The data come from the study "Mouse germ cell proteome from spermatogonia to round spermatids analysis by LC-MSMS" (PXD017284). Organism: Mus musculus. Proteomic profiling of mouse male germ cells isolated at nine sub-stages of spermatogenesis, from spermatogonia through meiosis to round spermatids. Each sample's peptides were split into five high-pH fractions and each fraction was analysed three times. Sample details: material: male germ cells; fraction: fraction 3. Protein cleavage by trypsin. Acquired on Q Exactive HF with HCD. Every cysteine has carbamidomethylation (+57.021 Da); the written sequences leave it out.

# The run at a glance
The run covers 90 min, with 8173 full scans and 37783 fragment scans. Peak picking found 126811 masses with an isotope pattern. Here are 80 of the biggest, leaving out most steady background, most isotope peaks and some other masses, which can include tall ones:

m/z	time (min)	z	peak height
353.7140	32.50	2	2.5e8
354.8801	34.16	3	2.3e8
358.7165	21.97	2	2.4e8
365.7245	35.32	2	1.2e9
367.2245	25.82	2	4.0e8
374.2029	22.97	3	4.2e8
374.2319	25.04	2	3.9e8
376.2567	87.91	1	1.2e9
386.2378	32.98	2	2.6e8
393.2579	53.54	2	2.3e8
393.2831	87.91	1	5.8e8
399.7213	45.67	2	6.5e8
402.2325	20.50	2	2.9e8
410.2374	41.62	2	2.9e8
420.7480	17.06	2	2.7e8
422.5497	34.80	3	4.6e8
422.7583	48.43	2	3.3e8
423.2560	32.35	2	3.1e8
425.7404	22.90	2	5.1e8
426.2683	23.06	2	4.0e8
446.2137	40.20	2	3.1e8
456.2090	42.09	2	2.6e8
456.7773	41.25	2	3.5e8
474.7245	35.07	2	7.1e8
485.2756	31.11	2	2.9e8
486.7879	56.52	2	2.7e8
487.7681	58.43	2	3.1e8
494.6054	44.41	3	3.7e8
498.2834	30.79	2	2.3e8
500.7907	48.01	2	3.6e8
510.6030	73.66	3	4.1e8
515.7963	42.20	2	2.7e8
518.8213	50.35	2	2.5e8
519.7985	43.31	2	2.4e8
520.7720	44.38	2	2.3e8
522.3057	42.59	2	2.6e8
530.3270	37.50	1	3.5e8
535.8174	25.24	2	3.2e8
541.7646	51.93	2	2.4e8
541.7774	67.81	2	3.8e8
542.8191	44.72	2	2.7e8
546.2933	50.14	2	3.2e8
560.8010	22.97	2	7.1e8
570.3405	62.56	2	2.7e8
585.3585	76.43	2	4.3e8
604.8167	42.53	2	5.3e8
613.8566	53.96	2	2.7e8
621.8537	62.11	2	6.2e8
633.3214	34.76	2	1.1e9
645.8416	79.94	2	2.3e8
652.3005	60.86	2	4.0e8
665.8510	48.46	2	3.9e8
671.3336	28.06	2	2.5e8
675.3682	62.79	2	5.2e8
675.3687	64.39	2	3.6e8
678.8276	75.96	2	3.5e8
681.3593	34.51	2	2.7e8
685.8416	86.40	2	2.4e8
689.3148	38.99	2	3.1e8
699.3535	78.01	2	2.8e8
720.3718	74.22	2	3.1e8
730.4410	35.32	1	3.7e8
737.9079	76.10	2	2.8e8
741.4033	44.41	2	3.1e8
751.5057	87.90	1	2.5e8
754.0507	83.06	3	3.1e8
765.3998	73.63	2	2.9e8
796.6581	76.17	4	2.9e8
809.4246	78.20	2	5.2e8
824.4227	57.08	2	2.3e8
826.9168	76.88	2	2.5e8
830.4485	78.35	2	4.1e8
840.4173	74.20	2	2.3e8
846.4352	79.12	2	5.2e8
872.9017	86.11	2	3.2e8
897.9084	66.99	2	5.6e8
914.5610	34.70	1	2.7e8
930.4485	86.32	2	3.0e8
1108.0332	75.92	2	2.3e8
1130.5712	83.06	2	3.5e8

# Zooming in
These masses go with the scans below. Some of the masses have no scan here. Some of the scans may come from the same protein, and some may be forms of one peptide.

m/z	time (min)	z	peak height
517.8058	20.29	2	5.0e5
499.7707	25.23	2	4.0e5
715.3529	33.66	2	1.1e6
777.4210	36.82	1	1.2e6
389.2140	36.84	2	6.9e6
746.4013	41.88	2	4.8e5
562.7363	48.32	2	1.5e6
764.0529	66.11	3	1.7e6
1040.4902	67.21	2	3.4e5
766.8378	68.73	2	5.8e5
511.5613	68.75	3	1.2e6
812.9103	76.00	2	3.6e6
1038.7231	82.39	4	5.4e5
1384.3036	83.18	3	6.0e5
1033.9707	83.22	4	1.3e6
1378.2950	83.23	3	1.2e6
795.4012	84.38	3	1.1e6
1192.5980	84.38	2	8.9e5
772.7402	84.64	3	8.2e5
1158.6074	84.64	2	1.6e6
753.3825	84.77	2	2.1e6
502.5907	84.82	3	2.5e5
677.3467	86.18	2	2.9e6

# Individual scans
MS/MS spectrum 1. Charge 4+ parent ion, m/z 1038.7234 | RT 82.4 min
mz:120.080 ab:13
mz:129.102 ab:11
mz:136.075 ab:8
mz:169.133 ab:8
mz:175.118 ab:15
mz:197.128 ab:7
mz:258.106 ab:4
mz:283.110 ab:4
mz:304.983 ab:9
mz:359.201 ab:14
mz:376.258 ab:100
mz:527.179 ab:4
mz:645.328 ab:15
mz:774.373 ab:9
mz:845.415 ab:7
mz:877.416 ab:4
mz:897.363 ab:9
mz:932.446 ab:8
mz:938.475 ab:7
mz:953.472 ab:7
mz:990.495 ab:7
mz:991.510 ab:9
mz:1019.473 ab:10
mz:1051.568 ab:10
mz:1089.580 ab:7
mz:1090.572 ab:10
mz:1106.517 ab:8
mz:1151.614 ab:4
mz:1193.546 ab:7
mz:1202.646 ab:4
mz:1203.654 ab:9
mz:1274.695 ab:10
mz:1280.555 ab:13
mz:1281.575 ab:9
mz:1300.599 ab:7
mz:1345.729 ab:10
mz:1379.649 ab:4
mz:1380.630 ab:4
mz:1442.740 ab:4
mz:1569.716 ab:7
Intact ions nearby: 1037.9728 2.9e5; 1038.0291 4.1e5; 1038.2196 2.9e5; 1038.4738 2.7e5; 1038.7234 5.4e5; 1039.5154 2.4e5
Fragment matches: 175.118 -> y1+ +R; 359.201 -> y3+ +PS; 645.328 -> y6+ +GTQ; 774.373 -> y7+ +E; 845.415 -> y8+ +A; 932.446 -> y9+ +S; 1019.473 -> y10+ +S; 1106.517 -> y11+ +S; 1193.546 -> y12+ +S; 1280.555 -> y13+ +S; 1379.649 -> y14+ +V; 527.179 -> b4+; 897.363 -> b7+ +IQE; 1569.716 -> y31-NH3++; 283.110 -> a2+; 258.106 -> int AEG; 120.080 -> Imm-F; 136.075 -> Imm-Y
Potential peptides:
* M(+15.99)YTDIQEPMLNAAQEQFGGNPFASLVSSSSSAEGTQPSR isolated at M+3 (prob. 85%)
Protein: Ubiquilin-1 (Ubqln1, Q8R317)

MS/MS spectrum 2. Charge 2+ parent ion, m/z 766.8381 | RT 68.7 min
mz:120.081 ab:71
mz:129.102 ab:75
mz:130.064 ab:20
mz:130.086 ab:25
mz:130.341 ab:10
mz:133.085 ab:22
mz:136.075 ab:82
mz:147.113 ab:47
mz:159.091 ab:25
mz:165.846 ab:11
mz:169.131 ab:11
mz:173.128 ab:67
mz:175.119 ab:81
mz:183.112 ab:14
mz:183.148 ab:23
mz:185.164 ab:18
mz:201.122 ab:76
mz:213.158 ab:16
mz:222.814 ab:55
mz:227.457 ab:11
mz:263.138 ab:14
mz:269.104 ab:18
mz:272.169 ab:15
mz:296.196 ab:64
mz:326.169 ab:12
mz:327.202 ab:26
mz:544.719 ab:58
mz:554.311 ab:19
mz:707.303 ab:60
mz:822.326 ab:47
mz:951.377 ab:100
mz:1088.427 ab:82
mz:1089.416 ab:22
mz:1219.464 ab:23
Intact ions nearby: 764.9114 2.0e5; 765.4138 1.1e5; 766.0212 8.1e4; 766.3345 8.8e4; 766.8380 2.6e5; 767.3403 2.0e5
Fragment matches: 175.119 -> y1+ +R; 707.303 -> y4+ +WCW; 822.326 -> y5+ +D; 951.377 -> y6+ +E; 1088.427 -> y7+ +H; 544.719 -> y7++; 1219.464 -> y8+ +M; 201.122 -> b2+ +IS; 183.112 -> b2-H2O+; 296.196 -> b3-H2O+; 173.128 -> a2+; 269.104 -> int MH; 159.091 -> Imm-W
Potential peptides:
* ISIMHEDWCWR (prob. 99%)
Protein: BOS complex subunit NOMO1 (Nomo1, Q6GQT9)

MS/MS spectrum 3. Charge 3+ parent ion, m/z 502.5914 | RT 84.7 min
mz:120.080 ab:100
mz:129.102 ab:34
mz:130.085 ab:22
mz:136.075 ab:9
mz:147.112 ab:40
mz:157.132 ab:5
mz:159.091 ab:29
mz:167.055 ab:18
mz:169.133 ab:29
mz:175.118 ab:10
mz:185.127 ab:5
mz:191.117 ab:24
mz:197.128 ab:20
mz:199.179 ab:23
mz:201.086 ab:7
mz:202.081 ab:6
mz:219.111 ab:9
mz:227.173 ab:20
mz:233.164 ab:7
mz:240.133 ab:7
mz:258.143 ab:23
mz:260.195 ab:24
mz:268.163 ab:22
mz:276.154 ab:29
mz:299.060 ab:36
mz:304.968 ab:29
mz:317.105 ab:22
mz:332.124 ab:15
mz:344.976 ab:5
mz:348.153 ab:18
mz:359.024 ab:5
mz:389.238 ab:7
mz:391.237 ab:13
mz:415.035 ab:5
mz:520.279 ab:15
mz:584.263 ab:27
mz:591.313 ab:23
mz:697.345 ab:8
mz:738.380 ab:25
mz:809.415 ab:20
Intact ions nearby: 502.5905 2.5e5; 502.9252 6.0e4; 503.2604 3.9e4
Fragment matches: 147.112 -> y1+ +K; 260.195 -> y2+ +L; 391.237 -> y3+ +M; 520.279 -> y4+ +E; 591.313 -> y5+ +A; 738.380 -> y6+ +F; 809.415 -> y7+ +A; 202.081 -> b2+ +SN; 317.105 -> b3+ +D; 584.263 -> b6+ +PVA; 697.345 -> b7+ +L; 129.102 -> y1-H2O+; 130.085 -> y1-NH3+; 157.132 -> int AL-CO; 169.133 -> int PV-CO; 185.127 -> int AL; 191.117 -> int AF-CO; 197.128 -> int PV; 201.086 -> int AE; 219.111 -> int AF; 268.163 -> int PVA; 332.124 -> int AEM; 348.153 -> int FAE; 120.080 -> Imm-F
Potential peptides:
* SNDPVALAFAEMLK (prob. 99%)
Protein: Tropomodulin-2 (Tmod2, Q9JKK7)

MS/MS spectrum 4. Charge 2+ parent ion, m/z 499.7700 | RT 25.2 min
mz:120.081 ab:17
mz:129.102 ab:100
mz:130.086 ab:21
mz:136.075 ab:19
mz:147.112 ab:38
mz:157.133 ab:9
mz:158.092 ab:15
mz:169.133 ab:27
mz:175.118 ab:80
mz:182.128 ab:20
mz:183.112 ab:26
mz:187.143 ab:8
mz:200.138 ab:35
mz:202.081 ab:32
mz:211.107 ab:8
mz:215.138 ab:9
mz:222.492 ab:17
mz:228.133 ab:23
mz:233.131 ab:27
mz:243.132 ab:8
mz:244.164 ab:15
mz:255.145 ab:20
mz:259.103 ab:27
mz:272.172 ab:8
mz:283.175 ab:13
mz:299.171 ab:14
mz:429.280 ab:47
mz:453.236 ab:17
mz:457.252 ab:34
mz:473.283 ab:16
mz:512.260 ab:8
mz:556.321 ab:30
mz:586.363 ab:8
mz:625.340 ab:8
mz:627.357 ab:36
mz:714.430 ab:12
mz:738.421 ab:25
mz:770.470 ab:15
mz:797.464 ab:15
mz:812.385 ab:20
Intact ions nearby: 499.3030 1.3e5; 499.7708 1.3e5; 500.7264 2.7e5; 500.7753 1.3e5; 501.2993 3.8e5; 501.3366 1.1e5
Fragment matches: 175.118 -> y1+ +R; 457.252 -> y4+ +GPQ; 556.321 -> y5+ +V; 627.357 -> y6+ +A; 797.464 -> y8+ +GL; 202.081 -> b2+ +NS; 259.103 -> b3+ +G; 158.092 -> y1-NH3+; 228.133 -> int AVG
Potential peptides:
* NSGLAVGPQR (prob. 98%)
Protein: Coiled-coil domain-containing protein 120 (Ccdc120, A2AEV7)

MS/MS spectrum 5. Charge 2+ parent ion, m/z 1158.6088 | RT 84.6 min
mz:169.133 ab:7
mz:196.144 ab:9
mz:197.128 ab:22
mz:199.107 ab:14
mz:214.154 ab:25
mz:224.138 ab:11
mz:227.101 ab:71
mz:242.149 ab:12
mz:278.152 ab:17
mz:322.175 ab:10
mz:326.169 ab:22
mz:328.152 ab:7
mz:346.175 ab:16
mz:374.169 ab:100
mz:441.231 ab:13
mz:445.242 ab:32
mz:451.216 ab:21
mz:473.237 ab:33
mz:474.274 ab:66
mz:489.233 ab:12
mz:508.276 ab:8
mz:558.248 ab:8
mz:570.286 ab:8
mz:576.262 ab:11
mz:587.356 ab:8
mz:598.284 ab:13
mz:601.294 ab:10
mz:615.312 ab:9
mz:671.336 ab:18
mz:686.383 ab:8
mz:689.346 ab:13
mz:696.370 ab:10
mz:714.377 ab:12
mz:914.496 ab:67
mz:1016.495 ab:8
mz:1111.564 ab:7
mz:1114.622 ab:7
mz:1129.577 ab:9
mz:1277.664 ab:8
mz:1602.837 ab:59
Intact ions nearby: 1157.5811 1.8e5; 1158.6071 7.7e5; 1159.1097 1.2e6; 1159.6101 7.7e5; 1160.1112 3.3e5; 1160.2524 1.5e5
Fragment matches: 278.152 -> y2+ +MK; 474.274 -> y4+ +PV; 587.356 -> y5+ +I; 914.496 -> y8+ +PTE; 1114.622 -> y10+ +SI; 1277.664 -> y11+ +Y; 1602.837 -> y14+ +PLD; 242.149 -> b2+ +QL; 615.312 -> b5+ +PEF; 714.377 -> b6+ +V; 224.138 -> b2-H2O+; 322.175 -> b3-NH3+; 451.216 -> b4-NH3+; 598.284 -> b5-NH3+; 696.370 -> b6-H2O+; 214.154 -> a2+; 686.383 -> a6+; 169.133 -> int VP-CO; 197.128 -> int VP; 199.107 -> int PT; 227.101 -> int PE; 326.169 -> int PLD; 374.169 -> int PEF; 441.231 -> int IPTE; 473.237 -> int PEFV; 489.233 -> int PLDY; 570.286 -> int PEFVP; 576.262 -> int PLDYS; 689.346 -> int PLDYSI
Potential peptides:
* QLPEFVPLDYSIPTEIPVMK (prob. 90%)
Protein: Large ribosomal subunit protein mL65 (Mrps30, Q9D0G0)

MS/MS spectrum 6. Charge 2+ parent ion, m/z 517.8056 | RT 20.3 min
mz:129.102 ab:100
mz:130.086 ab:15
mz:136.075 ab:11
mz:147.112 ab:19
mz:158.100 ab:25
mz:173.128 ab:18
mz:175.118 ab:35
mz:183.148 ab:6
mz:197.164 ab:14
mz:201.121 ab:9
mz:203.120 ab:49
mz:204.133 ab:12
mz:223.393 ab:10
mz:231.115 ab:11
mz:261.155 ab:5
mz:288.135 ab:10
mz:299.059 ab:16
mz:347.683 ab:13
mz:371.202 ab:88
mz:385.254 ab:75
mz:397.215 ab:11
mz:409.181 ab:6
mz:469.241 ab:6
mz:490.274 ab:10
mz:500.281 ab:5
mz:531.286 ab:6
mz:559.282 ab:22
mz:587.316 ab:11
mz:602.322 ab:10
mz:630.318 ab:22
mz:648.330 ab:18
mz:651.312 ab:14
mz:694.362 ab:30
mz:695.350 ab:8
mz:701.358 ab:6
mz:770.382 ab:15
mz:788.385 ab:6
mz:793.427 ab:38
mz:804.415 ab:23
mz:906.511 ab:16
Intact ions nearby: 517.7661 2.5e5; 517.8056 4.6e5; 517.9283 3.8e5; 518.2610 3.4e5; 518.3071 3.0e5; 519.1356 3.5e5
Fragment matches: 175.118 -> y1+ +R; 385.254 -> y3+ +PL; 500.281 -> y4+ +D; 694.362 -> y6+ +GH; 347.683 -> y6++; 793.427 -> y7+ +V; 397.215 -> y7++; 906.511 -> y8+ +L; 409.181 -> int VGHD
Potential peptides:
* KLVGHDPLR (prob. 99%)
Protein: Small ribosomal subunit protein mS39 (Ptcd3, Q14C51)

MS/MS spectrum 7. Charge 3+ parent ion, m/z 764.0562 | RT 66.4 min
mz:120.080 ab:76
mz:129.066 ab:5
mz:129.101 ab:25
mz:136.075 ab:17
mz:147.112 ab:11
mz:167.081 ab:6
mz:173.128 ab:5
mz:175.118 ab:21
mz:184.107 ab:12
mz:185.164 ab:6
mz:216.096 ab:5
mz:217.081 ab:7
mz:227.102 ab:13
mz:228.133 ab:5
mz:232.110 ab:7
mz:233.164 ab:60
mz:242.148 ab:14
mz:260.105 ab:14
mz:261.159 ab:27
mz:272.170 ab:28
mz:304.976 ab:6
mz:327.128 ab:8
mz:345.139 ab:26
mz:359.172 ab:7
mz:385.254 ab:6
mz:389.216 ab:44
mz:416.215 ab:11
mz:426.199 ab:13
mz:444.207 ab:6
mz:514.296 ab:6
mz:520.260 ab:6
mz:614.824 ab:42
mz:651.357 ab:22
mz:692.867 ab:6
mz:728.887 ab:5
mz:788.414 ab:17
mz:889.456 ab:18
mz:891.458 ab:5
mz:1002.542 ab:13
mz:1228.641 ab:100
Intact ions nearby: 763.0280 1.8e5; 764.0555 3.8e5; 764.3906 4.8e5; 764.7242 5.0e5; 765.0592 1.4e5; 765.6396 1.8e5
Fragment matches: 175.118 -> y1+ +R; 272.170 -> y2+ +P; 385.254 -> y3+ +I; 514.296 -> y4+ +E; 651.357 -> y5+ +H; 788.414 -> y6+ +H; 889.456 -> y7+ +T; 1002.542 -> y8+ +L; 1228.641 -> y10+ +PE; 614.824 -> y10++; 692.867 -> y12++ +GV; 261.159 -> b2+ +FL; 389.216 -> b3+ +Q; 520.260 -> b4+ +M; 233.164 -> a2+; 129.066 -> int AG; 217.081 -> int SE; 227.102 -> int PE; 228.133 -> int AGV; 232.110 -> int QM-CO; 242.148 -> int LQ; 260.105 -> int QM; 345.139 -> int SEAG; 359.172 -> int QMV; 120.080 -> Imm-F
Potential peptides:
* FLQMVSEAGVPELTHHEIPR (prob. 99%)
Protein: ATP-dependent RNA helicase DDX51 (Ddx51, Q6P9R1)

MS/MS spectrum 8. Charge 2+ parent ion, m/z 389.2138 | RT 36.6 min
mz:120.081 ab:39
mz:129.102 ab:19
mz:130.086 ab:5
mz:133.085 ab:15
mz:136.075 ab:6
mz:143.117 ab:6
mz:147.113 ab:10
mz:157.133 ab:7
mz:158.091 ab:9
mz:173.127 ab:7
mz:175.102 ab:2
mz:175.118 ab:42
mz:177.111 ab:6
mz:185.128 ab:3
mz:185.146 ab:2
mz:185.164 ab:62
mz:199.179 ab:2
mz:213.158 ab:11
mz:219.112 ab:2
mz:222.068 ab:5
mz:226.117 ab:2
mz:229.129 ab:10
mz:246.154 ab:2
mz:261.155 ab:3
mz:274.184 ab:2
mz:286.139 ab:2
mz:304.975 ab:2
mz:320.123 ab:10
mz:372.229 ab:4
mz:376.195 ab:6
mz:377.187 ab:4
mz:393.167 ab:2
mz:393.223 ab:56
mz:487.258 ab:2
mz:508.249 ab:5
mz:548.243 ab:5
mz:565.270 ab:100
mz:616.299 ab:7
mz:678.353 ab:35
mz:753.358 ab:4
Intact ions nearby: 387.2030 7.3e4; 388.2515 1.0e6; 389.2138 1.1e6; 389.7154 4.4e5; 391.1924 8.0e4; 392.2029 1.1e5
Fragment matches: 175.118 -> y1+ +R; 246.154 -> y2+ +A; 393.223 -> y3+ +F; 508.249 -> y4+ +D; 565.270 -> y5+ +G; 678.353 -> y6+ +L; 213.158 -> b2+ +VL; 158.091 -> y1-NH3+; 229.129 -> y2-NH3+; 376.195 -> y3-NH3+; 548.243 -> y5-NH3+; 185.164 -> a2+; 219.112 -> int FA; 286.139 -> int LGD; 320.123 -> int GDF; 120.081 -> Imm-F
Potential peptides:
* VLGDFAR (prob. 99%)
Protein: ATP-dependent RNA helicase DDX51 (Ddx51, Q6P9R1)

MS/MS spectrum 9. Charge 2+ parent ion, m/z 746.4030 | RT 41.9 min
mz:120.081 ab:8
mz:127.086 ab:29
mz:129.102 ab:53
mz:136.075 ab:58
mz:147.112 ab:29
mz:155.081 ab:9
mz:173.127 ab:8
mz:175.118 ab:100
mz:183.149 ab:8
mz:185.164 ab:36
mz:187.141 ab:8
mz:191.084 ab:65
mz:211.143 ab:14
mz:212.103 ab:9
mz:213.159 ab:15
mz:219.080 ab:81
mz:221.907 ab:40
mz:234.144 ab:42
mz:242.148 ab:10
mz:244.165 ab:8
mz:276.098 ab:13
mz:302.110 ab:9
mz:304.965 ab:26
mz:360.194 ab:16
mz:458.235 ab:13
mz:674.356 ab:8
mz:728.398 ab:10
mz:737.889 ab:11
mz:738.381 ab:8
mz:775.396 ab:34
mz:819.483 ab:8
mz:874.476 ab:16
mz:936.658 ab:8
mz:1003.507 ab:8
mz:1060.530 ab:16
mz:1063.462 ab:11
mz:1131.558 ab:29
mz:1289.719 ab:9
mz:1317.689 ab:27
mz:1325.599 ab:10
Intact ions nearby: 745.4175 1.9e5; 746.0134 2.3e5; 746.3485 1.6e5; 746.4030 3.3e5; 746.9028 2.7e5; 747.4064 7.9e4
Fragment matches: -
Potential peptides: unidentified

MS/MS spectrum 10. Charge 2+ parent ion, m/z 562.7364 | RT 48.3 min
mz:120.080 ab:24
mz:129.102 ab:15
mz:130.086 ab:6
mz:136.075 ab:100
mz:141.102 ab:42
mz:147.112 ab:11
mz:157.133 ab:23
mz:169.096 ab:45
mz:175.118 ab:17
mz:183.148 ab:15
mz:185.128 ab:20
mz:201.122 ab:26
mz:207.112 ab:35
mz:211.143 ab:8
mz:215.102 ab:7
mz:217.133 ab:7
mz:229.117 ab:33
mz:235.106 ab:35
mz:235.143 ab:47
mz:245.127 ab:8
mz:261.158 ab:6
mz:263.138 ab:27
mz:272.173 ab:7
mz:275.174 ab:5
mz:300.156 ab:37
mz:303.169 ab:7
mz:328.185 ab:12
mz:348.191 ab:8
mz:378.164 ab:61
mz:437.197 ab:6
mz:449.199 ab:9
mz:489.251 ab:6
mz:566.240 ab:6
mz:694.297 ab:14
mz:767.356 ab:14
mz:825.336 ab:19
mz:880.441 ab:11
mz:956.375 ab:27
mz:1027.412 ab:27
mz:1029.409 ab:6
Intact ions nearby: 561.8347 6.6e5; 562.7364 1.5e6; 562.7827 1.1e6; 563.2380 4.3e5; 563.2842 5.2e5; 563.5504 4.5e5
Fragment matches: 175.118 -> y1+ +R; 437.197 -> y3+ +MM; 566.240 -> y4+ +E; 694.297 -> y5+ +Q; 825.336 -> y6+ +M; 956.375 -> y7+ +M; 1027.412 -> y8+ +A; 169.096 -> b2+ +PA; 141.102 -> a2+
Potential peptides:
* PAMMQEMMR (prob. 99%)
Protein: Ubiquilin-1 (Ubqln1, Q8R317) (or a close relative)

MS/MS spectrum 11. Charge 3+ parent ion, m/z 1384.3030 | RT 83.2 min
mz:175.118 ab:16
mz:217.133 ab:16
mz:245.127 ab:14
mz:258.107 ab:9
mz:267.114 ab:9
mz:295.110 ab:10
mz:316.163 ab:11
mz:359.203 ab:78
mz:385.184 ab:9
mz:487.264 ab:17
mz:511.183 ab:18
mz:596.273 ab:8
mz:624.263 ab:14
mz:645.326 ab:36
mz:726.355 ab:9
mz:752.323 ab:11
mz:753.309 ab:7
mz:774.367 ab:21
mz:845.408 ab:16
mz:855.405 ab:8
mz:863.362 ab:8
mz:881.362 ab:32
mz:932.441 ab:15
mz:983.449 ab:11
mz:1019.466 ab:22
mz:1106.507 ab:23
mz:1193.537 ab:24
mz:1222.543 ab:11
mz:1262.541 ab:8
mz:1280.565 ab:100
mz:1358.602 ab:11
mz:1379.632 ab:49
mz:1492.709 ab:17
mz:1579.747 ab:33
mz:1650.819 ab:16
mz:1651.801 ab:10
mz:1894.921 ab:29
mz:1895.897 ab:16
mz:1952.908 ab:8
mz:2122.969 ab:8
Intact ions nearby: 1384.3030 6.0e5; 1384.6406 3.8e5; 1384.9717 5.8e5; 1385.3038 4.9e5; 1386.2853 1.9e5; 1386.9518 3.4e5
Fragment matches: 175.118 -> y1+ +R; 359.203 -> y3+ +PS; 487.264 -> y4+ +Q; 645.326 -> y6+ +GT; 774.367 -> y7+ +E; 845.408 -> y8+ +A; 932.441 -> y9+ +S; 1019.466 -> y10+ +S; 1106.507 -> y11+ +S; 1193.537 -> y12+ +S; 1280.565 -> y13+ +S; 1379.632 -> y14+ +V; 1492.709 -> y15+ +L; 1579.747 -> y16+ +S; 1894.921 -> y19+ +PFA; 2122.969 -> y22+ +GGN; 295.110 -> b2+ +MY; 511.183 -> b4+ +TD; 624.263 -> b5+ +I; 752.323 -> b6+ +Q; 881.362 -> b7+ +E; 245.127 -> y2-NH3+; 1262.541 -> y13-H2O+; 863.362 -> b7-H2O+; 267.114 -> a2+; 596.273 -> a5+; 258.107 -> int QE; 316.163 -> int PFA
Potential peptides:
* MYTDIQEPM(+15.99)LNAAQEQFGGNPFASLVSSSSSAEGTQPSR isolated at M+2 (prob. 75%)
* MYTDIQEPM(+15.99)LN(+0.98)AAQEQFGGNPFASLVSSSSSAEGTQPSR isolated at M+1 (prob. 5%)
Protein: Ubiquilin-1 (Ubqln1, Q8R317), if the peptide is right

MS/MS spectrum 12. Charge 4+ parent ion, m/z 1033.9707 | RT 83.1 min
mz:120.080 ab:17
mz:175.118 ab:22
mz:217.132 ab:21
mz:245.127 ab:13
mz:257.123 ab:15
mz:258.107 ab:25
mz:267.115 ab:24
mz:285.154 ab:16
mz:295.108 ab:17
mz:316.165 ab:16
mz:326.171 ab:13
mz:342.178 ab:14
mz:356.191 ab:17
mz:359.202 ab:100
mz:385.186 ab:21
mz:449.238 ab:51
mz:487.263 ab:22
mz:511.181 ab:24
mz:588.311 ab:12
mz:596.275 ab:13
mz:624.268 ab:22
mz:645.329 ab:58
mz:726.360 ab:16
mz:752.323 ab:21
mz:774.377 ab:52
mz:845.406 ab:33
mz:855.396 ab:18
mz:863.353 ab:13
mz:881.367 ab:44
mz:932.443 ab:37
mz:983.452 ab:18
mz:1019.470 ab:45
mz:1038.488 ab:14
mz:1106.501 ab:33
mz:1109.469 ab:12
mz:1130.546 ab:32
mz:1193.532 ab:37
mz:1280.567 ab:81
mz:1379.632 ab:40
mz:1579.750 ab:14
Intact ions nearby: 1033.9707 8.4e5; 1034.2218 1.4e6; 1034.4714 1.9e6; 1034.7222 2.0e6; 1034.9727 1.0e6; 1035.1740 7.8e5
Fragment matches: 175.118 -> y1+ +R; 359.202 -> y3+ +PS; 487.263 -> y4+ +Q; 588.311 -> y5+ +T; 645.329 -> y6+ +G; 774.377 -> y7+ +E; 845.406 -> y8+ +A; 932.443 -> y9+ +S; 1019.470 -> y10+ +S; 1106.501 -> y11+ +S; 1193.532 -> y12+ +S; 1280.567 -> y13+ +S; 1379.632 -> y14+ +V; 1579.750 -> y16+ +SL; 295.108 -> b2+ +MY; 511.181 -> b4+ +TD; 624.268 -> b5+ +I; 752.323 -> b6+ +Q; 881.367 -> b7+ +E; 1109.469 -> b9+ +PM; 245.127 -> y2-NH3+; 342.178 -> y3-NH3+; 863.353 -> b7-H2O+; 267.115 -> a2+; 596.275 -> a5+; 257.123 -> int NAA; 258.107 -> int QE; 316.165 -> int PFA; 120.080 -> Imm-F
Potential peptides:
* MYTDIQEPMLNAAQEQFGGNPFASLVSSSSSAEGTQPSR (prob. 99%)
Protein: Ubiquilin-1 (Ubqln1, Q8R317)

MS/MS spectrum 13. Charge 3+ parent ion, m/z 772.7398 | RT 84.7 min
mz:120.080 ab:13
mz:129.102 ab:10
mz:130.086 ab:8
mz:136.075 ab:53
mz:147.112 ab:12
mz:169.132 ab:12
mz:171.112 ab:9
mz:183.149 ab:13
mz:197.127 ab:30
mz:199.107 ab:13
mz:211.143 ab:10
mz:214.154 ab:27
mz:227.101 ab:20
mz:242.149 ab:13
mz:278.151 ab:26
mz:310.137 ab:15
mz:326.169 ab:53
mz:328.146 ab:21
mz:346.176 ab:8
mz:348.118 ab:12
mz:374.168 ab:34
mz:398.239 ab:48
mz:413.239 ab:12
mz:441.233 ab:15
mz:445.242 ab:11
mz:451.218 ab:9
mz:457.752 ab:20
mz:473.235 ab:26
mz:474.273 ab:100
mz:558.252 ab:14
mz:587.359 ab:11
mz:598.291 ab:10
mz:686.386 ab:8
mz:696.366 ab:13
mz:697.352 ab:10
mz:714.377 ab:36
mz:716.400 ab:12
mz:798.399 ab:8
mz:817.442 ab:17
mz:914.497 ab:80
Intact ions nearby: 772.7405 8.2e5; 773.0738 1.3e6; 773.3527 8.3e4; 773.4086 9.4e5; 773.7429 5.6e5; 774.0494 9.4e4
Same neutral mass as scan 5, at another charge and at about the same time. Recurring here: scan 5's b2+, b6+, y2+, y4+, y5+ and y8+.
Fragment matches: 147.112 -> y1+ +K; 278.151 -> y2+ +M; 474.273 -> y4+ +PV; 587.359 -> y5+ +I; 716.400 -> y6+ +E; 817.442 -> y7+ +T; 914.497 -> y8+ +P; 457.752 -> y8++; 242.149 -> b2+ +QL; 714.377 -> b6+; 129.102 -> y1-H2O+; 130.086 -> y1-NH3+; 451.218 -> b4-NH3+; 598.291 -> b5-NH3+; 696.366 -> b6-H2O+; 697.352 -> b6-NH3+; 214.154 -> a2+; 686.386 -> a6+; 169.132 -> int VP-CO; 171.112 -> int PT-CO; 183.149 -> int LP-CO; 197.127 -> int VP; 199.107 -> int PT; 211.143 -> int LP; 227.101 -> int PE; 310.137 -> int PTE-H2O; 326.169 -> int PLD; 328.146 -> int PTE; 374.168 -> int PEF; 441.233 -> int IPTE; 473.235 -> int PEFV; 120.080 -> Imm-F; 136.075 -> Imm-Y
Potential peptides:
* QLPEFVPLDYSIPTEIPVMK (prob. 90%)
Protein: Large ribosomal subunit protein mL65 (Mrps30, Q9D0G0)

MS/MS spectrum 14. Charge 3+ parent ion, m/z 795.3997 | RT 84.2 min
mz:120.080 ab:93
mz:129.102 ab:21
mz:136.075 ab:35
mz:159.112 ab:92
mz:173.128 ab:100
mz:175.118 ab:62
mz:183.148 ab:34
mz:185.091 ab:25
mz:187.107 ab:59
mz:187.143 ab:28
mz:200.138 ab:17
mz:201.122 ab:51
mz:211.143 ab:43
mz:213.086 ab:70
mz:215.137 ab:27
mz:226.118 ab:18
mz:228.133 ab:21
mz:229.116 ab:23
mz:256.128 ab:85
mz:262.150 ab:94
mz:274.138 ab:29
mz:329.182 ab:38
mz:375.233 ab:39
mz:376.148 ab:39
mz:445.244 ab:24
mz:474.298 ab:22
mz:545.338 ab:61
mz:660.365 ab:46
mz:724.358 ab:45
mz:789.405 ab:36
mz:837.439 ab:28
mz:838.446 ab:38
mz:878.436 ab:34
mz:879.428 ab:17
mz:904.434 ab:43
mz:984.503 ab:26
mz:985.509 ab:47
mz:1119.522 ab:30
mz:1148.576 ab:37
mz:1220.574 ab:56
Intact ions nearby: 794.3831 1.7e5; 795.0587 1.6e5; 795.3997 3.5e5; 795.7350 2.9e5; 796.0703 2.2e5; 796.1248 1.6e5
Fragment matches: 175.118 -> y1+ +R; 375.233 -> y3+ +SL; 474.298 -> y4+ +V; 545.338 -> y5+ +A; 660.365 -> y6+ +N(+0.98); 789.405 -> y7+ +E; 904.434 -> y8+ +D; 1119.522 -> y10+ +SQ; 1220.574 -> y11+ +T; 187.107 -> b2+ +SV; 274.138 -> b3+ +S; 256.128 -> b3-H2O+; 159.112 -> a2+; 173.128 -> int SL-CO; 183.148 -> int LP-CO; 201.122 -> int SL; 211.143 -> int LP; 445.244 -> int PIFS; 120.080 -> Imm-F
Potential peptides:
* SVSLPIFSSFVTSQDEN(+0.98)AVSLR (prob. 99%)
Protein: Ribosomal L1 domain-containing protein 1 (Rsl1d1, Q8BVY0)

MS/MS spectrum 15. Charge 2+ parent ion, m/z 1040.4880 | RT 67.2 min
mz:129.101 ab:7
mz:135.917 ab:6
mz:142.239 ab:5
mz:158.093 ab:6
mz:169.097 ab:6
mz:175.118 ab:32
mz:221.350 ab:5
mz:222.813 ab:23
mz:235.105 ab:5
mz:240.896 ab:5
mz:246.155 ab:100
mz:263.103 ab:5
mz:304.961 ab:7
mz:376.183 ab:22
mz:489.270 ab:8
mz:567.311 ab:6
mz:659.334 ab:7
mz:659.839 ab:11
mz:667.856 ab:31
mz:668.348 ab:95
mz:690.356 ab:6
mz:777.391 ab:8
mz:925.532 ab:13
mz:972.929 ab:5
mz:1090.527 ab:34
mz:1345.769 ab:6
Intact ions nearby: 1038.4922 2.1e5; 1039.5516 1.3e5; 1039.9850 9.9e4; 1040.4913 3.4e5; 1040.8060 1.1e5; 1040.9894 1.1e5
Fragment matches: -
Potential peptides: none found

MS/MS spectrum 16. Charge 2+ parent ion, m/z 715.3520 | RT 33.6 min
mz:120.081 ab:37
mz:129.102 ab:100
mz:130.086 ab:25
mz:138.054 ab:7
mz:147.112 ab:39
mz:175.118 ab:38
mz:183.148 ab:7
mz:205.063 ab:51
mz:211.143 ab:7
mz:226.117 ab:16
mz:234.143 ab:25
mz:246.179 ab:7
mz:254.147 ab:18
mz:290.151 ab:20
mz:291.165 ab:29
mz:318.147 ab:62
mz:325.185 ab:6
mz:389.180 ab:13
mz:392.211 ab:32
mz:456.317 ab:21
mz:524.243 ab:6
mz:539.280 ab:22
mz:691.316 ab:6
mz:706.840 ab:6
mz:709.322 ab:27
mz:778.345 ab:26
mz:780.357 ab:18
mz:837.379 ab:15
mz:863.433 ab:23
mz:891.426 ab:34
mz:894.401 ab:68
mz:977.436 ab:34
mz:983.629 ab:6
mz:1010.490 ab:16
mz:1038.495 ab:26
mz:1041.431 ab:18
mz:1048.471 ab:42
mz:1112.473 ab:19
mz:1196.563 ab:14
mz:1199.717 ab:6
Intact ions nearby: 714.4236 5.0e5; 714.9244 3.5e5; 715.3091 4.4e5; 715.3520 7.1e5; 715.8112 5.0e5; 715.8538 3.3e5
Fragment matches: 147.112 -> y1+ +K; 234.143 -> y2+ +S; 291.165 -> y3+ +G; 392.211 -> y4+ +T; 539.280 -> y5+ +F; 691.316 -> b5+; 778.345 -> b6+ +S; 891.426 -> b7+ +I; 1038.495 -> b8+ +F; 1196.563 -> b10+ +TG; 129.102 -> y1-H2O+; 130.086 -> y1-NH3+; 863.433 -> a7+; 706.840 -> p-NH3++; 120.081 -> Imm-F
Potential peptides:
* RQYENSIFTGSK (prob. 99%)
Protein: Large ribosomal subunit protein mL65 (Mrps30, Q9D0G0)

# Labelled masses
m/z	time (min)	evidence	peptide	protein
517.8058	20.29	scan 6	KLVGHDPLR	Ptcd3
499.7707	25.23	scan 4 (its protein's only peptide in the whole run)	NSGLAVGPQR	Ccdc120 (rests on one peptide)
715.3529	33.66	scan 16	RQYENSIFTGSK	Mrps30
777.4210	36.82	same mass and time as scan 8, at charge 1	VLGDFAR	Ddx51
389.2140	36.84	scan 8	VLGDFAR	Ddx51
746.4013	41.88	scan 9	no label	-
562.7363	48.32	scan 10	PAMMQEMMR	Ubqln1 (or a close relative)
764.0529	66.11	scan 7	FLQMVSEAGVPELTHHEIPR	Ddx51
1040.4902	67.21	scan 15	no label	-
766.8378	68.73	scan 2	ISIMHEDWCWR	Nomo1
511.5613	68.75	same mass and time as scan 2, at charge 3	ISIMHEDWCWR	Nomo1
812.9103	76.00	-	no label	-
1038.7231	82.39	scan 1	M(+15.99)YTDIQEPMLNAAQEQFGGNPFASLVSSSSSAEGTQPSR isolated at M+3	Ubqln1
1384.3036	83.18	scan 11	MYTDIQEPM(+15.99)LNAAQEQFGGNPFASLVSSSSSAEGTQPSR isolated at M+2 (uncertain)	Ubqln1, if the peptide is right
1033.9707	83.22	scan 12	MYTDIQEPMLNAAQEQFGGNPFASLVSSSSSAEGTQPSR	Ubqln1
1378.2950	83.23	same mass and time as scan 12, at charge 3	MYTDIQEPMLNAAQEQFGGNPFASLVSSSSSAEGTQPSR	Ubqln1
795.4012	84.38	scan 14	SVSLPIFSSFVTSQDEN(+0.98)AVSLR	Rsl1d1
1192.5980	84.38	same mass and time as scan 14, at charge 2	SVSLPIFSSFVTSQDEN(+0.98)AVSLR	Rsl1d1
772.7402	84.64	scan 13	QLPEFVPLDYSIPTEIPVMK	Mrps30
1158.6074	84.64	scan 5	QLPEFVPLDYSIPTEIPVMK	Mrps30
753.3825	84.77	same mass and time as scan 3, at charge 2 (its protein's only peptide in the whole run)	SNDPVALAFAEMLK	Tmod2 (rests on one peptide)
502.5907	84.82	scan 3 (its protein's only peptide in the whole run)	SNDPVALAFAEMLK	Tmod2 (rests on one peptide)
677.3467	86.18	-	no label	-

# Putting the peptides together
- Scans 1, 10 and 12: 2 peptides of Ubiquilin-1 (Ubqln1, Q8R317). These scans cover residues 236-244 and 266-304 of its 582 residues. 1 of the peptides could also come from a close relative. Scan 11 may belong here too.
- Scans 5, 13 and 16: 2 peptides of Large ribosomal subunit protein mL65 (Mrps30, Q9D0G0). These scans cover residues 240-259 and 270-281 of its 442 residues.
- Scans 7 and 8: 2 peptides of ATP-dependent RNA helicase DDX51 (Ddx51, Q6P9R1). These scans cover residues 134-140 and 590-609 of its 639 residues.